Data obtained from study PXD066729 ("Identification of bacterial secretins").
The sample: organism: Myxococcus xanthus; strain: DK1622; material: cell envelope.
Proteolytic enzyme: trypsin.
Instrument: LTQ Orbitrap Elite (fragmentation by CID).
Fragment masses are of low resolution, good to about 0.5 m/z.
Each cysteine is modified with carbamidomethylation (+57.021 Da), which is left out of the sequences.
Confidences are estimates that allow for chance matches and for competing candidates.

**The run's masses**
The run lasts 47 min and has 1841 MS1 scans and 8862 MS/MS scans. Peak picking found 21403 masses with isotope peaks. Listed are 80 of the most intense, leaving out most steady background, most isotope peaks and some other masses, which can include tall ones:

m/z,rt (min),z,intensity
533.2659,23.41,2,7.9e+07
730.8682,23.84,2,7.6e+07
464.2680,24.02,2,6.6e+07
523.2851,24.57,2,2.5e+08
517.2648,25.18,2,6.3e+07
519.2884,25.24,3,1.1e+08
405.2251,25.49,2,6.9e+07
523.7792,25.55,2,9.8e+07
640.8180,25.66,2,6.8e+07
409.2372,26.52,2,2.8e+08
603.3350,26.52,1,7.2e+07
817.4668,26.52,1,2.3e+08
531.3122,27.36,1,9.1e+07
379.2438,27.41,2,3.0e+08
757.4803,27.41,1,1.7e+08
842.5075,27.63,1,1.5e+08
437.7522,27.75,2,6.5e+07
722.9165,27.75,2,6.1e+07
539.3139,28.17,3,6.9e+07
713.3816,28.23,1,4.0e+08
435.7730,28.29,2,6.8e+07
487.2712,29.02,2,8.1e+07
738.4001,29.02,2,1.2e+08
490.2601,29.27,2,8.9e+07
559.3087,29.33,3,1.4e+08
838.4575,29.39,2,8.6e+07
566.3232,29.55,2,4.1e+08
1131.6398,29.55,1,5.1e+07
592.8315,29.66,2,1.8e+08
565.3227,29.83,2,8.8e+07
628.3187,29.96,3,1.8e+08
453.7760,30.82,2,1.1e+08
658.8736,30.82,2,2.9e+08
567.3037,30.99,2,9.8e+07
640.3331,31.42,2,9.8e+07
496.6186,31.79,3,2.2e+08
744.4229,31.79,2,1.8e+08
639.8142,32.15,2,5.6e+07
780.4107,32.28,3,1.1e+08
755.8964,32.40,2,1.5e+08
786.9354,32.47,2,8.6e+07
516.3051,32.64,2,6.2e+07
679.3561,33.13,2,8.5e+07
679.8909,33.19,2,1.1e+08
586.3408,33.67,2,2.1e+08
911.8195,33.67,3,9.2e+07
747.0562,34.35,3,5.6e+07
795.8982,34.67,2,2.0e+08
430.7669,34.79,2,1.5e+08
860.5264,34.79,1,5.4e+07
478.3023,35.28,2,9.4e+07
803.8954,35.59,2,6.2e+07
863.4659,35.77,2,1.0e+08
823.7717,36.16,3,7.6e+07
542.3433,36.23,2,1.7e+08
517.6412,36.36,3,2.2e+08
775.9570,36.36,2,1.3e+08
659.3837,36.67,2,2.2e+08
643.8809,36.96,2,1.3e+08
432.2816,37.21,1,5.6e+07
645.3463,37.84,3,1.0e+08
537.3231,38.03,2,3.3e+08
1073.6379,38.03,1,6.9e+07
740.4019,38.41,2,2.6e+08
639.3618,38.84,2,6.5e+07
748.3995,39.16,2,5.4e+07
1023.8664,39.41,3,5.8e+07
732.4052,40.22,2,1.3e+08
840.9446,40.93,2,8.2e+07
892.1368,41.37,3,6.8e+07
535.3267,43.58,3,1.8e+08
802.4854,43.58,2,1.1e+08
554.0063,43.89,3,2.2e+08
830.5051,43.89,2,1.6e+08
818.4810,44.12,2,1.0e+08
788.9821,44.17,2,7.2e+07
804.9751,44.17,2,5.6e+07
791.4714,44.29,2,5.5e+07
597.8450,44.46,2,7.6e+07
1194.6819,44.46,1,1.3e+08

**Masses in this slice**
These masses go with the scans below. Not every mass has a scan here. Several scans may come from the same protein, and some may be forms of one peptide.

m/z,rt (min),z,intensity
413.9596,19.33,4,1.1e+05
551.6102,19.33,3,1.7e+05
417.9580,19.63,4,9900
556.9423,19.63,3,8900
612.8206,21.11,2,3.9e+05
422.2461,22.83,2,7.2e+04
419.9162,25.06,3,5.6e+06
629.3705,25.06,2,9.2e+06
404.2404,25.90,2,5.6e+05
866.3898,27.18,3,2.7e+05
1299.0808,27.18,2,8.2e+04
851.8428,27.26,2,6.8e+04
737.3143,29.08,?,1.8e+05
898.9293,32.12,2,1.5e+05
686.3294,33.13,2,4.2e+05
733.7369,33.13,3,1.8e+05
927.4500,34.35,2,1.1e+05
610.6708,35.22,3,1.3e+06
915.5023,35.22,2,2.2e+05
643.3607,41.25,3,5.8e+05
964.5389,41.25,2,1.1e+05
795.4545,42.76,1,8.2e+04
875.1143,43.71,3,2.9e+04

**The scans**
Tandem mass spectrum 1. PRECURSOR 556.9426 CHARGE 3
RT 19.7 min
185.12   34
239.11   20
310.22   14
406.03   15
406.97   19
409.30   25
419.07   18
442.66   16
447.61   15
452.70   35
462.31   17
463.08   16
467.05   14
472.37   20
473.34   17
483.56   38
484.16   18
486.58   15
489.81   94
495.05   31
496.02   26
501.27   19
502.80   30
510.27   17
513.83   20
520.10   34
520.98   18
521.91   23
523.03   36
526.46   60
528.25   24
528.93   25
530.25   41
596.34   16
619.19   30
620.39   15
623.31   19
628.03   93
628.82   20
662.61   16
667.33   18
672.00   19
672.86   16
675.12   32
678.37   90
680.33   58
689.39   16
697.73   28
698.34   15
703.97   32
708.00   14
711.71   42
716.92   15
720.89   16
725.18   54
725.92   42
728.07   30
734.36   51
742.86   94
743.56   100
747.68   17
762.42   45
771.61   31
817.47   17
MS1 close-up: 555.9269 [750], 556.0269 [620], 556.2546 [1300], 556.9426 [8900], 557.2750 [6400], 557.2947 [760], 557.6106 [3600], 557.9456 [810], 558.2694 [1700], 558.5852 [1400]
What each peak is: {"680.33": "y6+", "817.47": "y7+ +H", "409.30": "y7++", "628.03": "y11++", "678.37": "y12++ +T", "452.70": "y12+++", "742.86": "y13++ +E", "185.12": "b2+ +AI", "495.05": "b9++", "698.34": "b13++", "623.31": "y5+ or b6+"}
Likeliest peptide: AIETHATQHGM[Dioxidation]SVVR
Match confidence: 0.85
From: Methionine aminopeptidase (map, Q1CWM6, Myxococcus xanthus)

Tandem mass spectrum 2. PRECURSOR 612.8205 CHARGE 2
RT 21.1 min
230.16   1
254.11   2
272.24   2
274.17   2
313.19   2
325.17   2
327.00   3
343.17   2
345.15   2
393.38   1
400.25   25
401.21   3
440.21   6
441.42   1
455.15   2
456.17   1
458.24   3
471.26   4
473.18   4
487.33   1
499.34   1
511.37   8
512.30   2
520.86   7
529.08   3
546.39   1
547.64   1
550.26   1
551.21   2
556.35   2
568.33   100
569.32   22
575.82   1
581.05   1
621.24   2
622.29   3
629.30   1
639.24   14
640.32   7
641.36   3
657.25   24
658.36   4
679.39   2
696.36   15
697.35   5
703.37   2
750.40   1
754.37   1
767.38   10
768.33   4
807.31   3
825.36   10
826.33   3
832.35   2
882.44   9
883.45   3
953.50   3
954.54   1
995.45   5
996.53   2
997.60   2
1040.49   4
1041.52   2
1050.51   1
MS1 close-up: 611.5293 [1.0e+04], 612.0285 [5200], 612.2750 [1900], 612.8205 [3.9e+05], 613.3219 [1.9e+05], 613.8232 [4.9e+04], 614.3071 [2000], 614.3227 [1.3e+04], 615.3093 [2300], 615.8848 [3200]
What each peak is: {"400.25": "y3+ +PQR", "471.26": "y4+ +A", "568.33": "y5+ +P", "696.36": "y6+ +Q", "767.38": "y7+ +A", "882.44": "y8+ +D", "953.50": "y9+ +A", "1040.49": "y10+ +S", "520.86": "y10++", "458.24": "b5+", "657.25": "b7+ +AQ", "825.36": "b9+ +PA", "679.39": "y6-NH3+", "325.17": "b4-H2O+", "440.21": "b5-H2O+", "511.37": "b6-H2O+", "639.24": "b7-H2O+", "807.31": "b9-H2O+", "401.21": "y3+ isotope", "512.30": "b6-H2O+ isotope", "569.32": "y5+ isotope", "658.36": "b7+ isotope", "697.35": "y6+ isotope", "768.33": "y7+ isotope", "826.33": "b9+ isotope", "883.45": "y8+ isotope", "954.54": "y9+ isotope", "1041.52": "y10+ isotope"}
Likeliest peptide: LASADAQPAPQR
Match confidence: 0.99
From: Type IV leader peptidase family protein (MXAN_3105, Q1D7R5, Myxococcus xanthus)

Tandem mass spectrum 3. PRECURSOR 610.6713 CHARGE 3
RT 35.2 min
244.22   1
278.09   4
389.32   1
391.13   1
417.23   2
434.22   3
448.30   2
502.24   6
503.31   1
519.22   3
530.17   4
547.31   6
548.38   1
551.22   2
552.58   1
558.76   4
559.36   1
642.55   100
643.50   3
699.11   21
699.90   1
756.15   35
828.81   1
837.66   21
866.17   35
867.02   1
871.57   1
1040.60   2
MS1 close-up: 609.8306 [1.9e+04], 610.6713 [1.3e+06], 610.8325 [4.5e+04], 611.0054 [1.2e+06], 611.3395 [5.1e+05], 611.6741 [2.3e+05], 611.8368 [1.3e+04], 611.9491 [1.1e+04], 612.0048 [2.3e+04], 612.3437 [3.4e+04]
What each peak is: {"642.55": "y11++", "699.11": "y12++ +I", "756.15": "y13++ +N", "837.66": "y14++ +Y", "866.17": "y15++ +G", "434.22": "b4+", "547.31": "b5+ +I", "530.17": "b5-NH3+", "519.22": "a5+", "548.38": "b5+ isotope"}
Likeliest peptide: VGYNIPLSDRVSVWPK
Match confidence: 0.99
From: Outer membrane protein beta-barrel domain-containing protein (MXAN_7407, Q1CVR0, Myxococcus xanthus)

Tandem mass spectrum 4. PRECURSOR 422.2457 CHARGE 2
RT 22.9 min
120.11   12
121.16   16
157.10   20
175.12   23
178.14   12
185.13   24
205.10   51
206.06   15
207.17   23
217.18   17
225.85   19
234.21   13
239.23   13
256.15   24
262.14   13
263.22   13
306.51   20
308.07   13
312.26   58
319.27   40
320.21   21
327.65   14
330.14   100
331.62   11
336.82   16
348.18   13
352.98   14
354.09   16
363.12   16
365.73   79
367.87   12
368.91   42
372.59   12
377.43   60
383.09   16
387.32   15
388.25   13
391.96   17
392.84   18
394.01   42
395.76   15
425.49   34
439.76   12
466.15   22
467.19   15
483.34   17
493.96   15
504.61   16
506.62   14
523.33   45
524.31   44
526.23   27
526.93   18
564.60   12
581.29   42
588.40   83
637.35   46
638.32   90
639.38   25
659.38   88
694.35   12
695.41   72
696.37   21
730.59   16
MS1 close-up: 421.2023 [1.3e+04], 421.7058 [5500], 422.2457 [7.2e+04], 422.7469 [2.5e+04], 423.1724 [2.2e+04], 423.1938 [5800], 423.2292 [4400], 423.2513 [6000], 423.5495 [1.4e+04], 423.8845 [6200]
What each peak is: {"175.12": "y1+ +R", "312.26": "y2+ +H", "588.40": "y4+ +YL", "659.38": "y5+ +A", "330.14": "y5++", "365.73": "y6++ +A", "185.13": "b2+ +LA", "256.15": "b3+ +A", "157.10": "y1-H2O+ or a2+"}
Likeliest peptide: LAAYLHR
Match confidence: 0.99
From: Histidinol-phosphate aminotransferase (hisC, Q1D556, Myxococcus xanthus)

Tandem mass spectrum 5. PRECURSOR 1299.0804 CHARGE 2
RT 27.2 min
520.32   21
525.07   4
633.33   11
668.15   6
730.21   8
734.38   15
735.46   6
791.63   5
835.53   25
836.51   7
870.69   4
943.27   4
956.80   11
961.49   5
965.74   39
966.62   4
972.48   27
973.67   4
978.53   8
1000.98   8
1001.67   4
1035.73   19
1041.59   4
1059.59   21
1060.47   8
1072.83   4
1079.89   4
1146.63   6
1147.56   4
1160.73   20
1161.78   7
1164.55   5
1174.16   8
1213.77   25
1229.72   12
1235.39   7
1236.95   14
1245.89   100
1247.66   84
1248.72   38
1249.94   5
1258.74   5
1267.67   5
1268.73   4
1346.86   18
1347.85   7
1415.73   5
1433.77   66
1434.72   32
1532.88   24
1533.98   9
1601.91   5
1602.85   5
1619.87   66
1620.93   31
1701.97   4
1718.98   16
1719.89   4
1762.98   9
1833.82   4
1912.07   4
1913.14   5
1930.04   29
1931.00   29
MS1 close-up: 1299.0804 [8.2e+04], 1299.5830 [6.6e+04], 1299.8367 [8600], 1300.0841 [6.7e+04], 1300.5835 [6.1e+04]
What each peak is: {"520.32": "y6+", "633.33": "y7+ +I", "734.38": "y8+ +T", "835.53": "y9+ +T", "972.48": "y10+ +H", "1059.59": "y11+ +S", "1160.73": "y12+ +T", "1247.66": "y13+ +S", "1346.86": "y14+ +V", "1433.77": "y15+ +S", "1532.88": "y16+ +V", "1619.87": "y17+ +S", "1718.98": "y18+ +V", "1930.04": "y20+ +PN", "965.74": "y20++", "1000.98": "y21++ +A", "1174.16": "y24++ +GEC", "668.15": "b6+", "978.53": "b9+ +PNV", "1164.55": "b11+ +SV", "1762.98": "b17+", "1041.59": "y11-H2O+", "1229.72": "y13-H2O+", "1415.73": "y15-H2O+", "1601.91": "y17-H2O+", "1701.97": "y18-NH3+", "1912.07": "y20-H2O+", "956.80": "y20-H2O++", "961.49": "b9-NH3+", "1146.63": "b11-H2O+", "735.46": "y8+ isotope", "836.51": "y9+ isotope", "973.67": "y10+ isotope", "1060.47": "y11+ isotope", "1161.78": "y12+ isotope", "1248.72": "y13+ isotope", "1347.85": "y14+ isotope", "1434.72": "y15+ isotope", "1533.98": "y16+ isotope", "1620.93": "y17+ isotope", "1719.89": "y18+ isotope", "1913.14": "y20-H2O+ isotope", "1931.00": "y20+ isotope"}
Likeliest peptide: M[Dioxidation]SGECAPNVSVSVSTSHTTISGGGSR
Match confidence: 0.85
From: Keratin, type II cytoskeletal 1 (KRT1, P04264, Homo sapiens) (or a close relative), a common contaminant

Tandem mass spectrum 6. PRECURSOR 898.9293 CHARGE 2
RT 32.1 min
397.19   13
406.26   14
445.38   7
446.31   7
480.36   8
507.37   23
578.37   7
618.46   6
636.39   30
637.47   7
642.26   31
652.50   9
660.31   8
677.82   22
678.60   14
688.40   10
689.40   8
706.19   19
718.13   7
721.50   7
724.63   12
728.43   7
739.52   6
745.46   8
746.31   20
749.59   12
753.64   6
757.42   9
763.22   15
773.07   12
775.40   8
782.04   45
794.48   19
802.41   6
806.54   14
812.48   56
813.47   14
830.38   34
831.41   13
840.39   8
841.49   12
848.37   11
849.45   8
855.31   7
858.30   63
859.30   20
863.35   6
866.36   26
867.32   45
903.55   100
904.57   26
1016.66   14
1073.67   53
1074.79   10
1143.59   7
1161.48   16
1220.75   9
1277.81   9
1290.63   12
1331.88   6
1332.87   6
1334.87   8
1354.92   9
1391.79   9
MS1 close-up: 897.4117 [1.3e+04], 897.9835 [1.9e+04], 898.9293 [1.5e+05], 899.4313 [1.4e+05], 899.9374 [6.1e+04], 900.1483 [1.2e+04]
What each peak is: {"507.37": "y5+", "636.39": "y6+ +E", "749.59": "y7+ +L", "806.54": "y8+ +G", "903.55": "y9+ +P", "1016.66": "y10+ +L", "1073.67": "y11+ +G", "1220.75": "y12+ +M[Oxidation]", "1277.81": "y13+ +G", "1334.87": "y14+ +G", "1391.79": "y15+ +G", "753.64": "y17++ +GG", "782.04": "y18++ +G", "1161.48": "b14+", "1290.63": "b15+ +E", "618.46": "y6-H2O+", "773.07": "y18-H2O++", "445.38": "b6-H2O+", "446.31": "b6-NH3+", "1143.59": "b14-H2O+", "406.26": "b5+ or y4+", "637.47": "y6+ isotope", "904.57": "y9+ isotope", "1074.79": "y11+ isotope"}
Likeliest peptide: SFGGGGGGM[Oxidation]GLPGLETTASK
Match confidence: 0.99
From: Rhomboid family intramembrane serine protease (MXAN_5880, Q1D006, Myxococcus xanthus)

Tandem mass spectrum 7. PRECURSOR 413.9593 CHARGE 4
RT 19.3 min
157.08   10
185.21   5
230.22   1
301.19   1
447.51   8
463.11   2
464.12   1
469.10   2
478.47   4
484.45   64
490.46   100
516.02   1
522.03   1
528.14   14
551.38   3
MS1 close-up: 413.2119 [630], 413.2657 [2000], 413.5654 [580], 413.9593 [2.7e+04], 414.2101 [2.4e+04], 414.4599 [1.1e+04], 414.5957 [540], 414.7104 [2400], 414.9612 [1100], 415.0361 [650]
What each peak is: {"551.38": "y10++", "447.51": "y12+++ +TH", "490.46": "y13+++ +E", "528.14": "y14+++ +I", "185.21": "b2+ +AI", "484.45": "y13-H2O+++", "157.08": "a2+ or y1-H2O+"}
Likeliest peptide: AIETHATQHGM[Oxidation]SVVR
Match confidence: 0.90
From: Methionine aminopeptidase (map, Q1CWM6, Myxococcus xanthus)

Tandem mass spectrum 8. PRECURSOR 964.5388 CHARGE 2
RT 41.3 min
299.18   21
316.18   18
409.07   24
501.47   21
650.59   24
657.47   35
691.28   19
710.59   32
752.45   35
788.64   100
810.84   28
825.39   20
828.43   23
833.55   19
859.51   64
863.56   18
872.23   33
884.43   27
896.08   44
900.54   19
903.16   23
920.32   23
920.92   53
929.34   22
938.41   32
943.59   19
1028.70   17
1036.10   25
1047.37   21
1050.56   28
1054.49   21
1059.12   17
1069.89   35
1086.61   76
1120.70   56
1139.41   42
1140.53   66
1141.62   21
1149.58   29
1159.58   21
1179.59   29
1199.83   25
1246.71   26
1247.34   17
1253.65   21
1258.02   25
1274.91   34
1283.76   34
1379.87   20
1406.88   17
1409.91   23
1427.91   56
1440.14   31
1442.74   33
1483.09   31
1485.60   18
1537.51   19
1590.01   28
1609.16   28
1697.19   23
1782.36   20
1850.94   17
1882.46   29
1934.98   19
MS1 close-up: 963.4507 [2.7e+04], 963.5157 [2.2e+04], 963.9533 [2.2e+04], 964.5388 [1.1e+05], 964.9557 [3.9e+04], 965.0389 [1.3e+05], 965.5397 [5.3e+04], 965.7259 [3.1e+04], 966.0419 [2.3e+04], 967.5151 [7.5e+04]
What each peak is: {"788.64": "y7+", "859.51": "y8+ +A", "1086.61": "y10+ +NI", "1199.83": "y11+ +I", "1427.91": "y13+ +EV", "872.23": "y16++ +PFA", "501.47": "b5+", "1069.89": "b10+", "1140.53": "b11+ +A", "1253.65": "b12+ +I", "1483.09": "b14+ +ND", "1697.19": "b16+ +TL", "657.47": "y6-H2O+", "1409.91": "y13-H2O+", "825.39": "b8-NH3+", "1141.62": "b11+ isotope"}
Likeliest peptide: GKPFAEVINIAINDTLGR
Match confidence: 0.99
From: Protein-export membrane protein SecF (secF, Q1D3B7, Myxococcus xanthus)

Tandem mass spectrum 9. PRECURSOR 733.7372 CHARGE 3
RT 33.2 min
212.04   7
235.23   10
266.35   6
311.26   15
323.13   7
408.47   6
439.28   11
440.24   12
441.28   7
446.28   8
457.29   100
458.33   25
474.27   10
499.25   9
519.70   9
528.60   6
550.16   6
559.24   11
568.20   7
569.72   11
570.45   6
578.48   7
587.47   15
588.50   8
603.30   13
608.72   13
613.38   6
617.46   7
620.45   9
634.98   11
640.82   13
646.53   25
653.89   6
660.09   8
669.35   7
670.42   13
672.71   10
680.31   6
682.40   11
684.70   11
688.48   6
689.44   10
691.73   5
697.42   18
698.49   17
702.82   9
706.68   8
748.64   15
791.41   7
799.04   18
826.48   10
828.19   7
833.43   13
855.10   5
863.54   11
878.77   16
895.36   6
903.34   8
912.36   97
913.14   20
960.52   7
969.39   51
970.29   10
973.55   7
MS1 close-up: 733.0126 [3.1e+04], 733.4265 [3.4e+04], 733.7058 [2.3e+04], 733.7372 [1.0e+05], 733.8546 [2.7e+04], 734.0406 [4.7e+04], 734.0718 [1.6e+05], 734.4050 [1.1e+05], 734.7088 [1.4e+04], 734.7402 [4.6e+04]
What each peak is: {"446.28": "y4+", "528.60": "y10++", "684.70": "y13++ +AQL", "748.64": "y15++ +GA", "799.04": "y16++ +T", "863.54": "y17++ +E", "912.36": "y18++ +P", "646.53": "y19+++ +N", "474.27": "b4+", "603.30": "b5+ +E", "903.34": "b9+", "791.41": "b15++", "697.42": "y7-H2O+", "235.23": "a2+", "608.72": "b12++ or y18+++", "969.39": "y19++ or b19++"}
Likeliest peptide: YVNPETGAAQLALRPATLASR
Match confidence: 0.98
From: Putative lipoprotein MlpA (mlpA, P38371, Myxococcus xanthus)

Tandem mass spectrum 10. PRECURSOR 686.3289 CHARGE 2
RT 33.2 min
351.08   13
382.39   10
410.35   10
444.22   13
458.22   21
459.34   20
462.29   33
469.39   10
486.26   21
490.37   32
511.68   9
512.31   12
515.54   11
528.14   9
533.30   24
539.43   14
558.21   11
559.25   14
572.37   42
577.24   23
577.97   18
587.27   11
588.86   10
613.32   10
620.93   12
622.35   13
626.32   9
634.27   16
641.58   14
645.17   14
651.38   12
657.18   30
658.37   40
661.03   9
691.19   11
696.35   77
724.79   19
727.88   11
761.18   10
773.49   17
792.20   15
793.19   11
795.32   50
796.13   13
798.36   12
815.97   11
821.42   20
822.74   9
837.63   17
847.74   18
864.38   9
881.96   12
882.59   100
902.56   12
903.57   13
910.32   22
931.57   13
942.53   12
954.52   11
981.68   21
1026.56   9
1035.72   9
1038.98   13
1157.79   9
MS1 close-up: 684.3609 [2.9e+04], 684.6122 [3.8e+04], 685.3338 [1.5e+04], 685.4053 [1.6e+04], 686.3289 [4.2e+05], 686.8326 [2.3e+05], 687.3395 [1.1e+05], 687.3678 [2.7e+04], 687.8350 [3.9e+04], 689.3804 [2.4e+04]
What each peak is: {"462.29": "y4+", "533.30": "y5+ +A", "696.35": "y6+ +Y", "795.32": "y7+ +V", "882.59": "y8+ +S", "981.68": "y9+ +V", "622.35": "y11++ +DF", "490.37": "b5+", "577.24": "b6+ +S", "910.32": "b9+ +VYA", "444.22": "y4-H2O+", "559.25": "b6-H2O+", "821.42": "b8-H2O+", "796.13": "y7+ isotope"}
Likeliest peptide: GADFVSVYAETGR
Match confidence: 0.99
From: Membrane protein (MXAN_0441, Q1DF62, Myxococcus xanthus)

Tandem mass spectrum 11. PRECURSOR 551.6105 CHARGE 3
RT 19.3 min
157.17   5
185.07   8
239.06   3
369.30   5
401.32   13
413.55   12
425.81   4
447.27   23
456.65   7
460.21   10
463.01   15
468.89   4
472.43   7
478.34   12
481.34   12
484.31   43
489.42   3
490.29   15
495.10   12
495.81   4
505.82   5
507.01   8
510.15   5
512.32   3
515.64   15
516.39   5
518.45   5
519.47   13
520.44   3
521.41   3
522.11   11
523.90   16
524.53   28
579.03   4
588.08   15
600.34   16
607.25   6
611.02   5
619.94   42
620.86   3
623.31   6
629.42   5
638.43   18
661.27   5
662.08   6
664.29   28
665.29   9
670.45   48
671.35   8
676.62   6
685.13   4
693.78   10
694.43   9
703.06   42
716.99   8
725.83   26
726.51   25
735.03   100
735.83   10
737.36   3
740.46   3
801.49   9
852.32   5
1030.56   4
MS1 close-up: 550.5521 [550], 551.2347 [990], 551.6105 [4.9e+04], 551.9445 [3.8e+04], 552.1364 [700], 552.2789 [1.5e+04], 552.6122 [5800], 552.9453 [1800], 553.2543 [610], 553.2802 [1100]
Same neutral mass as scan 7, in a different charge state and at about the same time. Shared peaks include scan 7's b2+, y12+++ and y13+++.
What each peak is: {"460.21": "y4+", "607.25": "y5+ +M[Oxidation]", "664.29": "y6+ +G", "801.49": "y7+ +H", "401.32": "y7++", "1030.56": "y9+ +TQ", "619.94": "y11++ +HA", "413.55": "y11+++", "670.45": "y12++ +T", "447.27": "y12+++", "735.03": "y13++ +E", "490.29": "y13+++", "185.07": "b2+ +AI", "623.31": "b6+", "852.32": "b8+ +TQ", "495.10": "b9++ +H", "523.90": "b10++ +G", "725.83": "y13-H2O++", "665.29": "y6+ isotope"}
Likeliest peptide: AIETHATQHGM[Oxidation]SVVR
Match confidence: 0.99
From: Methionine aminopeptidase (map, Q1CWM6, Myxococcus xanthus)

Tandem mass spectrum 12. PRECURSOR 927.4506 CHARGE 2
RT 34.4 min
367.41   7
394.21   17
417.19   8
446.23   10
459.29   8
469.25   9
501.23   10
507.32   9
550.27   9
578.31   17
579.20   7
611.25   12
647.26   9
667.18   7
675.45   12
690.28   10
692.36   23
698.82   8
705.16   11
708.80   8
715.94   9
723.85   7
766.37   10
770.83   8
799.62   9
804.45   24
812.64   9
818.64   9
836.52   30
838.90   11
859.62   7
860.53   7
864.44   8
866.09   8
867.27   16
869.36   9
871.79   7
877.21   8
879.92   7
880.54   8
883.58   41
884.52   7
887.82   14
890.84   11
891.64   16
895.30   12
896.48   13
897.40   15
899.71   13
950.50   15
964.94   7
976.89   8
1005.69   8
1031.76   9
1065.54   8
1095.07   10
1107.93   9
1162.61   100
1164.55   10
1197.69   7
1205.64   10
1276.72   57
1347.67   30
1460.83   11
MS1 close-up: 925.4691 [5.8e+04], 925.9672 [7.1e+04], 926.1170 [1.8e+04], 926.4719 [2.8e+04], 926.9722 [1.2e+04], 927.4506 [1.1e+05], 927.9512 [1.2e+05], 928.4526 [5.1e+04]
What each peak is: {"836.52": "y8+", "950.50": "y9+ +N", "1065.54": "y10+ +D", "1162.61": "y11+ +P", "1276.72": "y12+ +N", "1347.67": "y13+ +A", "1460.83": "y14+ +L", "804.45": "y15++ +F", "394.21": "b3+ +M[Oxidation]VF", "507.32": "b4+ +L", "578.31": "b5+ +A", "692.36": "b6+ +N", "675.45": "b6-NH3+", "550.27": "a5+", "579.20": "b5+ isotope"}
Likeliest peptide: M[Oxidation]VFLANPDNPTGTAFSR
Match confidence: 0.99
From: Histidinol-phosphate aminotransferase (hisC, Q1D556, Myxococcus xanthus)

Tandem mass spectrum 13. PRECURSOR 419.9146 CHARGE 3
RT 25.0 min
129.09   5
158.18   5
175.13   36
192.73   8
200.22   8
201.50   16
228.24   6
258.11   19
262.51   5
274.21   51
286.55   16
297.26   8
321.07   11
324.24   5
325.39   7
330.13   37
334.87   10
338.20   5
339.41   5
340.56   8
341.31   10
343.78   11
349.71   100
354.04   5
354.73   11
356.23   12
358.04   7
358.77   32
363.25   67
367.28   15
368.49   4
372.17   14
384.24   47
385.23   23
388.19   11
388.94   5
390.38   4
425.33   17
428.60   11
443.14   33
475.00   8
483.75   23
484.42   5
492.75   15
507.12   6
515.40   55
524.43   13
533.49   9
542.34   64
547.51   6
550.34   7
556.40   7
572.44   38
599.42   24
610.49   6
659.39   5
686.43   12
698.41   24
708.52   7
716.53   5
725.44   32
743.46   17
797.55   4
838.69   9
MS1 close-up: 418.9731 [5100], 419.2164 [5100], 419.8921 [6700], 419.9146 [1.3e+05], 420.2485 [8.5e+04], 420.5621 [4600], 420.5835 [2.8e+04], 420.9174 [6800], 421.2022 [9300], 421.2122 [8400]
What each peak is: {"175.13": "y1+ +R", "274.21": "y2+ +V", "515.40": "y4+ +LQ", "572.44": "y5+ +G", "659.39": "y6+ +S", "330.13": "y6++", "716.53": "y7+ +G", "358.77": "y7++", "356.23": "b3+ +KNL", "599.42": "b6+ +SVG", "686.43": "b7+ +S", "343.78": "b7++", "743.46": "b8+ +G", "372.17": "b8++", "492.75": "b10++ +LQ", "158.18": "y1-NH3+", "384.24": "y3-H2O+", "698.41": "y7-H2O+", "556.40": "y11-H2O++", "338.20": "b3-H2O+", "425.33": "b4-H2O+", "524.43": "b5-H2O+", "334.87": "b7-H2O++", "725.44": "b8-H2O+", "363.25": "b8-H2O++", "533.49": "b11-H2O++", "542.34": "b5+ or b11++"}
Likeliest peptide: KNLSVGSGLQVR
Match confidence: 0.99
From: Outer membrane protein beta-barrel domain-containing protein (MXAN_7407, Q1CVR0, Myxococcus xanthus)

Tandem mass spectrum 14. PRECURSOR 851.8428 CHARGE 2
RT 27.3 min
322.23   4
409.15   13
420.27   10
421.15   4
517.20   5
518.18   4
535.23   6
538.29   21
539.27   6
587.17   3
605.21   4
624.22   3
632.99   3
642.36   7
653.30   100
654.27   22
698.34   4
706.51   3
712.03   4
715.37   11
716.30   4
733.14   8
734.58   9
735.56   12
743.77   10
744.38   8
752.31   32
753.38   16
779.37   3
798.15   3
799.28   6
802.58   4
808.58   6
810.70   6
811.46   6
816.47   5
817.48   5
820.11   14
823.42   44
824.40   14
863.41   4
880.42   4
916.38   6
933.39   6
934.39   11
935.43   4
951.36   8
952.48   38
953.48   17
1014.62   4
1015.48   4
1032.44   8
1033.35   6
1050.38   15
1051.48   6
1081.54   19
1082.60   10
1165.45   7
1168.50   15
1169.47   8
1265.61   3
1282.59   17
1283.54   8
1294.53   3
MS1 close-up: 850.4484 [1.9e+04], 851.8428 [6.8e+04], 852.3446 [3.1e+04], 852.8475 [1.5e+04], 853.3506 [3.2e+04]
What each peak is: {"322.23": "y2+ +FR", "409.15": "y3+ +S", "538.29": "y4+ +E", "653.30": "y5+ +D", "752.31": "y6+ +V", "823.42": "y7+ +A", "952.48": "y8+ +E", "1081.54": "y9+ +E", "1168.50": "y10+ +S", "1282.59": "y11+ +N", "715.37": "y12++ +M[Oxidation]", "743.77": "y13++ +G", "421.15": "b4+", "535.23": "b5+ +N", "880.42": "b8+ +SEE", "951.36": "b9+ +A", "1050.38": "b10+ +V", "1165.45": "b11+ +D", "1294.53": "b12+ +E", "1265.61": "y11-NH3+", "517.20": "b5-H2O+", "605.21": "b6-NH3+", "863.41": "b8-NH3+", "933.39": "b9-H2O+", "1032.44": "b10-H2O+", "934.39": "b9-NH3+ or y8-H2O+", "539.27": "y4+ isotope", "654.27": "y5+ isotope", "753.38": "y6+ isotope", "824.40": "y7+ isotope", "953.48": "y8+ isotope", "1051.48": "b10+ isotope", "1082.60": "y9+ isotope", "1169.47": "y10+ isotope", "1283.54": "y11+ isotope"}
Likeliest peptide: SEGM[Oxidation]NSEEAVDESFR
Match confidence: 0.90
From: Membrane protein (MXAN_0441, Q1DF62, Myxococcus xanthus)

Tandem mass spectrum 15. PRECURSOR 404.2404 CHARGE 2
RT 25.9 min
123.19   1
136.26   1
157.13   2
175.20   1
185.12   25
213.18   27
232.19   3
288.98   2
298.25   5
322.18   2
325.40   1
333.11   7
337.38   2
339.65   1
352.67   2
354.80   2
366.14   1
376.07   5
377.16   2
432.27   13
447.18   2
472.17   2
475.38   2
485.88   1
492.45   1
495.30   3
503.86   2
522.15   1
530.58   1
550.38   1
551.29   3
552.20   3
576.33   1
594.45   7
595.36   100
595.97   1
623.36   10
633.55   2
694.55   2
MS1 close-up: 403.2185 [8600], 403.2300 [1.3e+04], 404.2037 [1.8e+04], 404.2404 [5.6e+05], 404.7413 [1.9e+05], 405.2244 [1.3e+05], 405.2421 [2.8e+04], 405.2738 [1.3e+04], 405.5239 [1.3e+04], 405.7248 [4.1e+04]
What each peak is: {"232.19": "y2+ +GR", "333.11": "y3+ +T", "432.27": "y4+ +V", "595.36": "y5+ +Y", "298.25": "y5++", "694.55": "y6+ +V", "213.18": "b2+ +LV", "376.07": "b3+ +Y", "157.13": "y1-H2O+", "185.12": "a2+"}
Likeliest peptide: LVYVTGR
Match confidence: 0.99
From: Haloacid dehalogenase-like hydrolase (MXAN_2665, Q1D8Y9, Myxococcus xanthus)

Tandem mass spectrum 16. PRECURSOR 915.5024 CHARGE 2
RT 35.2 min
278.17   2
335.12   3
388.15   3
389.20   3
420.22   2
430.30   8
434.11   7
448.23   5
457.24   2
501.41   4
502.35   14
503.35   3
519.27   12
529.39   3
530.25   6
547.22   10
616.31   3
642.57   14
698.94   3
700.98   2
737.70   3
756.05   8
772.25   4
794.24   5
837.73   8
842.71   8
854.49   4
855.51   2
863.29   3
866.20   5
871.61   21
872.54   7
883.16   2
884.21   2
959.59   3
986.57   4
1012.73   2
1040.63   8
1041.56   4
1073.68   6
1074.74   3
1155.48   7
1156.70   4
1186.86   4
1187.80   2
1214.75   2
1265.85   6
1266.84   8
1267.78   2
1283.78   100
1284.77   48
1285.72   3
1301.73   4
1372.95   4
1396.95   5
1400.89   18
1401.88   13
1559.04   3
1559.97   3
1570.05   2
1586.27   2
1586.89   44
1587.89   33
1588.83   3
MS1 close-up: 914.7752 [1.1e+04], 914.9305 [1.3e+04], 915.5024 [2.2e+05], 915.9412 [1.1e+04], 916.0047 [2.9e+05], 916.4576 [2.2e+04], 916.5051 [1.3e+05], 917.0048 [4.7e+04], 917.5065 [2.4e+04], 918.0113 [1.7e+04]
The same neutral mass as scan 3, in a different charge state and at about the same time. The peaks in common include that scan's b4+, b5+, y11++, y12++, y13++, y14++ and y15++.
What each peak is: {"430.30": "y3+ +WPK", "871.61": "y7+", "986.57": "y8+ +D", "1073.68": "y9+ +S", "1283.78": "y11+ +PL", "642.57": "y11++", "1396.95": "y12+ +I", "698.94": "y12++", "756.05": "y13++ +N", "837.73": "y14++ +Y", "866.20": "y15++ +G", "434.11": "b4+", "547.22": "b5+ +I", "959.59": "b9+", "1214.75": "b11+ +RV", "1301.73": "b12+ +S", "1400.89": "b13+ +V", "1586.89": "b14+ +W", "842.71": "b15++ +P", "854.49": "y7-NH3+", "1265.85": "y11-H2O+", "1266.84": "y11-NH3+", "530.25": "b5-NH3+", "519.27": "a5+", "855.51": "y7-NH3+ isotope", "872.54": "y7+ isotope", "1074.74": "y9+ isotope", "1267.78": "y11-NH3+ isotope", "1284.77": "y11+ isotope", "1401.88": "b13+ isotope", "1587.89": "b14+ isotope"}
Likeliest peptide: VGYNIPLSDRVSVWPK
Match confidence: 0.99
From: Outer membrane protein beta-barrel domain-containing protein (MXAN_7407, Q1CVR0, Myxococcus xanthus)

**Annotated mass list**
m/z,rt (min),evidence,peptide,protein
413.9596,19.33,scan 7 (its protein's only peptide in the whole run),AIETHATQHGM[Oxidation]SVVR,map (rests on one peptide)
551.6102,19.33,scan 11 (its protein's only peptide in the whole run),AIETHATQHGM[Oxidation]SVVR,map (rests on one peptide)
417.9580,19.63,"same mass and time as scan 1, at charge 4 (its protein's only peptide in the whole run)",AIETHATQHGM[Dioxidation]SVVR,map (rests on one peptide)
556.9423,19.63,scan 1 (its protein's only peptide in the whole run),AIETHATQHGM[Dioxidation]SVVR,map (rests on one peptide)
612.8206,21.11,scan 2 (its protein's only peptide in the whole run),LASADAQPAPQR,Type IV leader peptidase family protein (Q1D7R5) (rests on one peptide)
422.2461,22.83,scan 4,LAAYLHR,hisC
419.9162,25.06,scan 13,KNLSVGSGLQVR,Outer membrane protein beta-barrel domain-containing protein (Q1CVR0)
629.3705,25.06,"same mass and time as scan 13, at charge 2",KNLSVGSGLQVR,Outer membrane protein beta-barrel domain-containing protein (Q1CVR0)
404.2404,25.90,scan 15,LVYVTGR,Haloacid dehalogenase-like hydrolase (Q1D8Y9)
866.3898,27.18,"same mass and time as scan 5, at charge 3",M[Dioxidation]SGECAPNVSVSVSTSHTTISGGGSR,"KRT1 of Homo sapiens (or a close relative), a contaminant"
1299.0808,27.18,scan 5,M[Dioxidation]SGECAPNVSVSVSTSHTTISGGGSR,"KRT1 of Homo sapiens (or a close relative), a contaminant"
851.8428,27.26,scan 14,SEGM[Oxidation]NSEEAVDESFR,Membrane protein (Q1DF62)
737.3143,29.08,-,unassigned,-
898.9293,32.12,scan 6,SFGGGGGGM[Oxidation]GLPGLETTASK,Rhomboid family intramembrane serine protease (Q1D006)
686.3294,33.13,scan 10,GADFVSVYAETGR,Membrane protein (Q1DF62)
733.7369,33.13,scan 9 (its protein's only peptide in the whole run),YVNPETGAAQLALRPATLASR,mlpA (rests on one peptide)
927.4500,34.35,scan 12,M[Oxidation]VFLANPDNPTGTAFSR,hisC
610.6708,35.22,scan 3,VGYNIPLSDRVSVWPK,Outer membrane protein beta-barrel domain-containing protein (Q1CVR0)
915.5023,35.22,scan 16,VGYNIPLSDRVSVWPK,Outer membrane protein beta-barrel domain-containing protein (Q1CVR0)
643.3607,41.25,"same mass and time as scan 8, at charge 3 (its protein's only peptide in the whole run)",GKPFAEVINIAINDTLGR,secF (rests on one peptide)
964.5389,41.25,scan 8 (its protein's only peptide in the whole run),GKPFAEVINIAINDTLGR,secF (rests on one peptide)
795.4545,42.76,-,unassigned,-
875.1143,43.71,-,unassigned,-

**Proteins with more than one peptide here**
- Scans 3, 13 and 16: 2 peptides of Outer membrane protein beta-barrel domain-containing protein (MXAN_7407, Q1CVR0, Myxococcus xanthus). These scans cover residues 92-103 and 121-136 of its 207 residues.
- Scans 4 and 12: 2 peptides of Histidinol-phosphate aminotransferase (hisC, Q1D556, Myxococcus xanthus). These scans cover residues 157-173 and 243-249 of its 363 residues.
- Scans 10 and 14: 2 peptides of Membrane protein (MXAN_0441, Q1DF62, Myxococcus xanthus). These scans cover residues 504-518 and 902-914 of its 989 residues.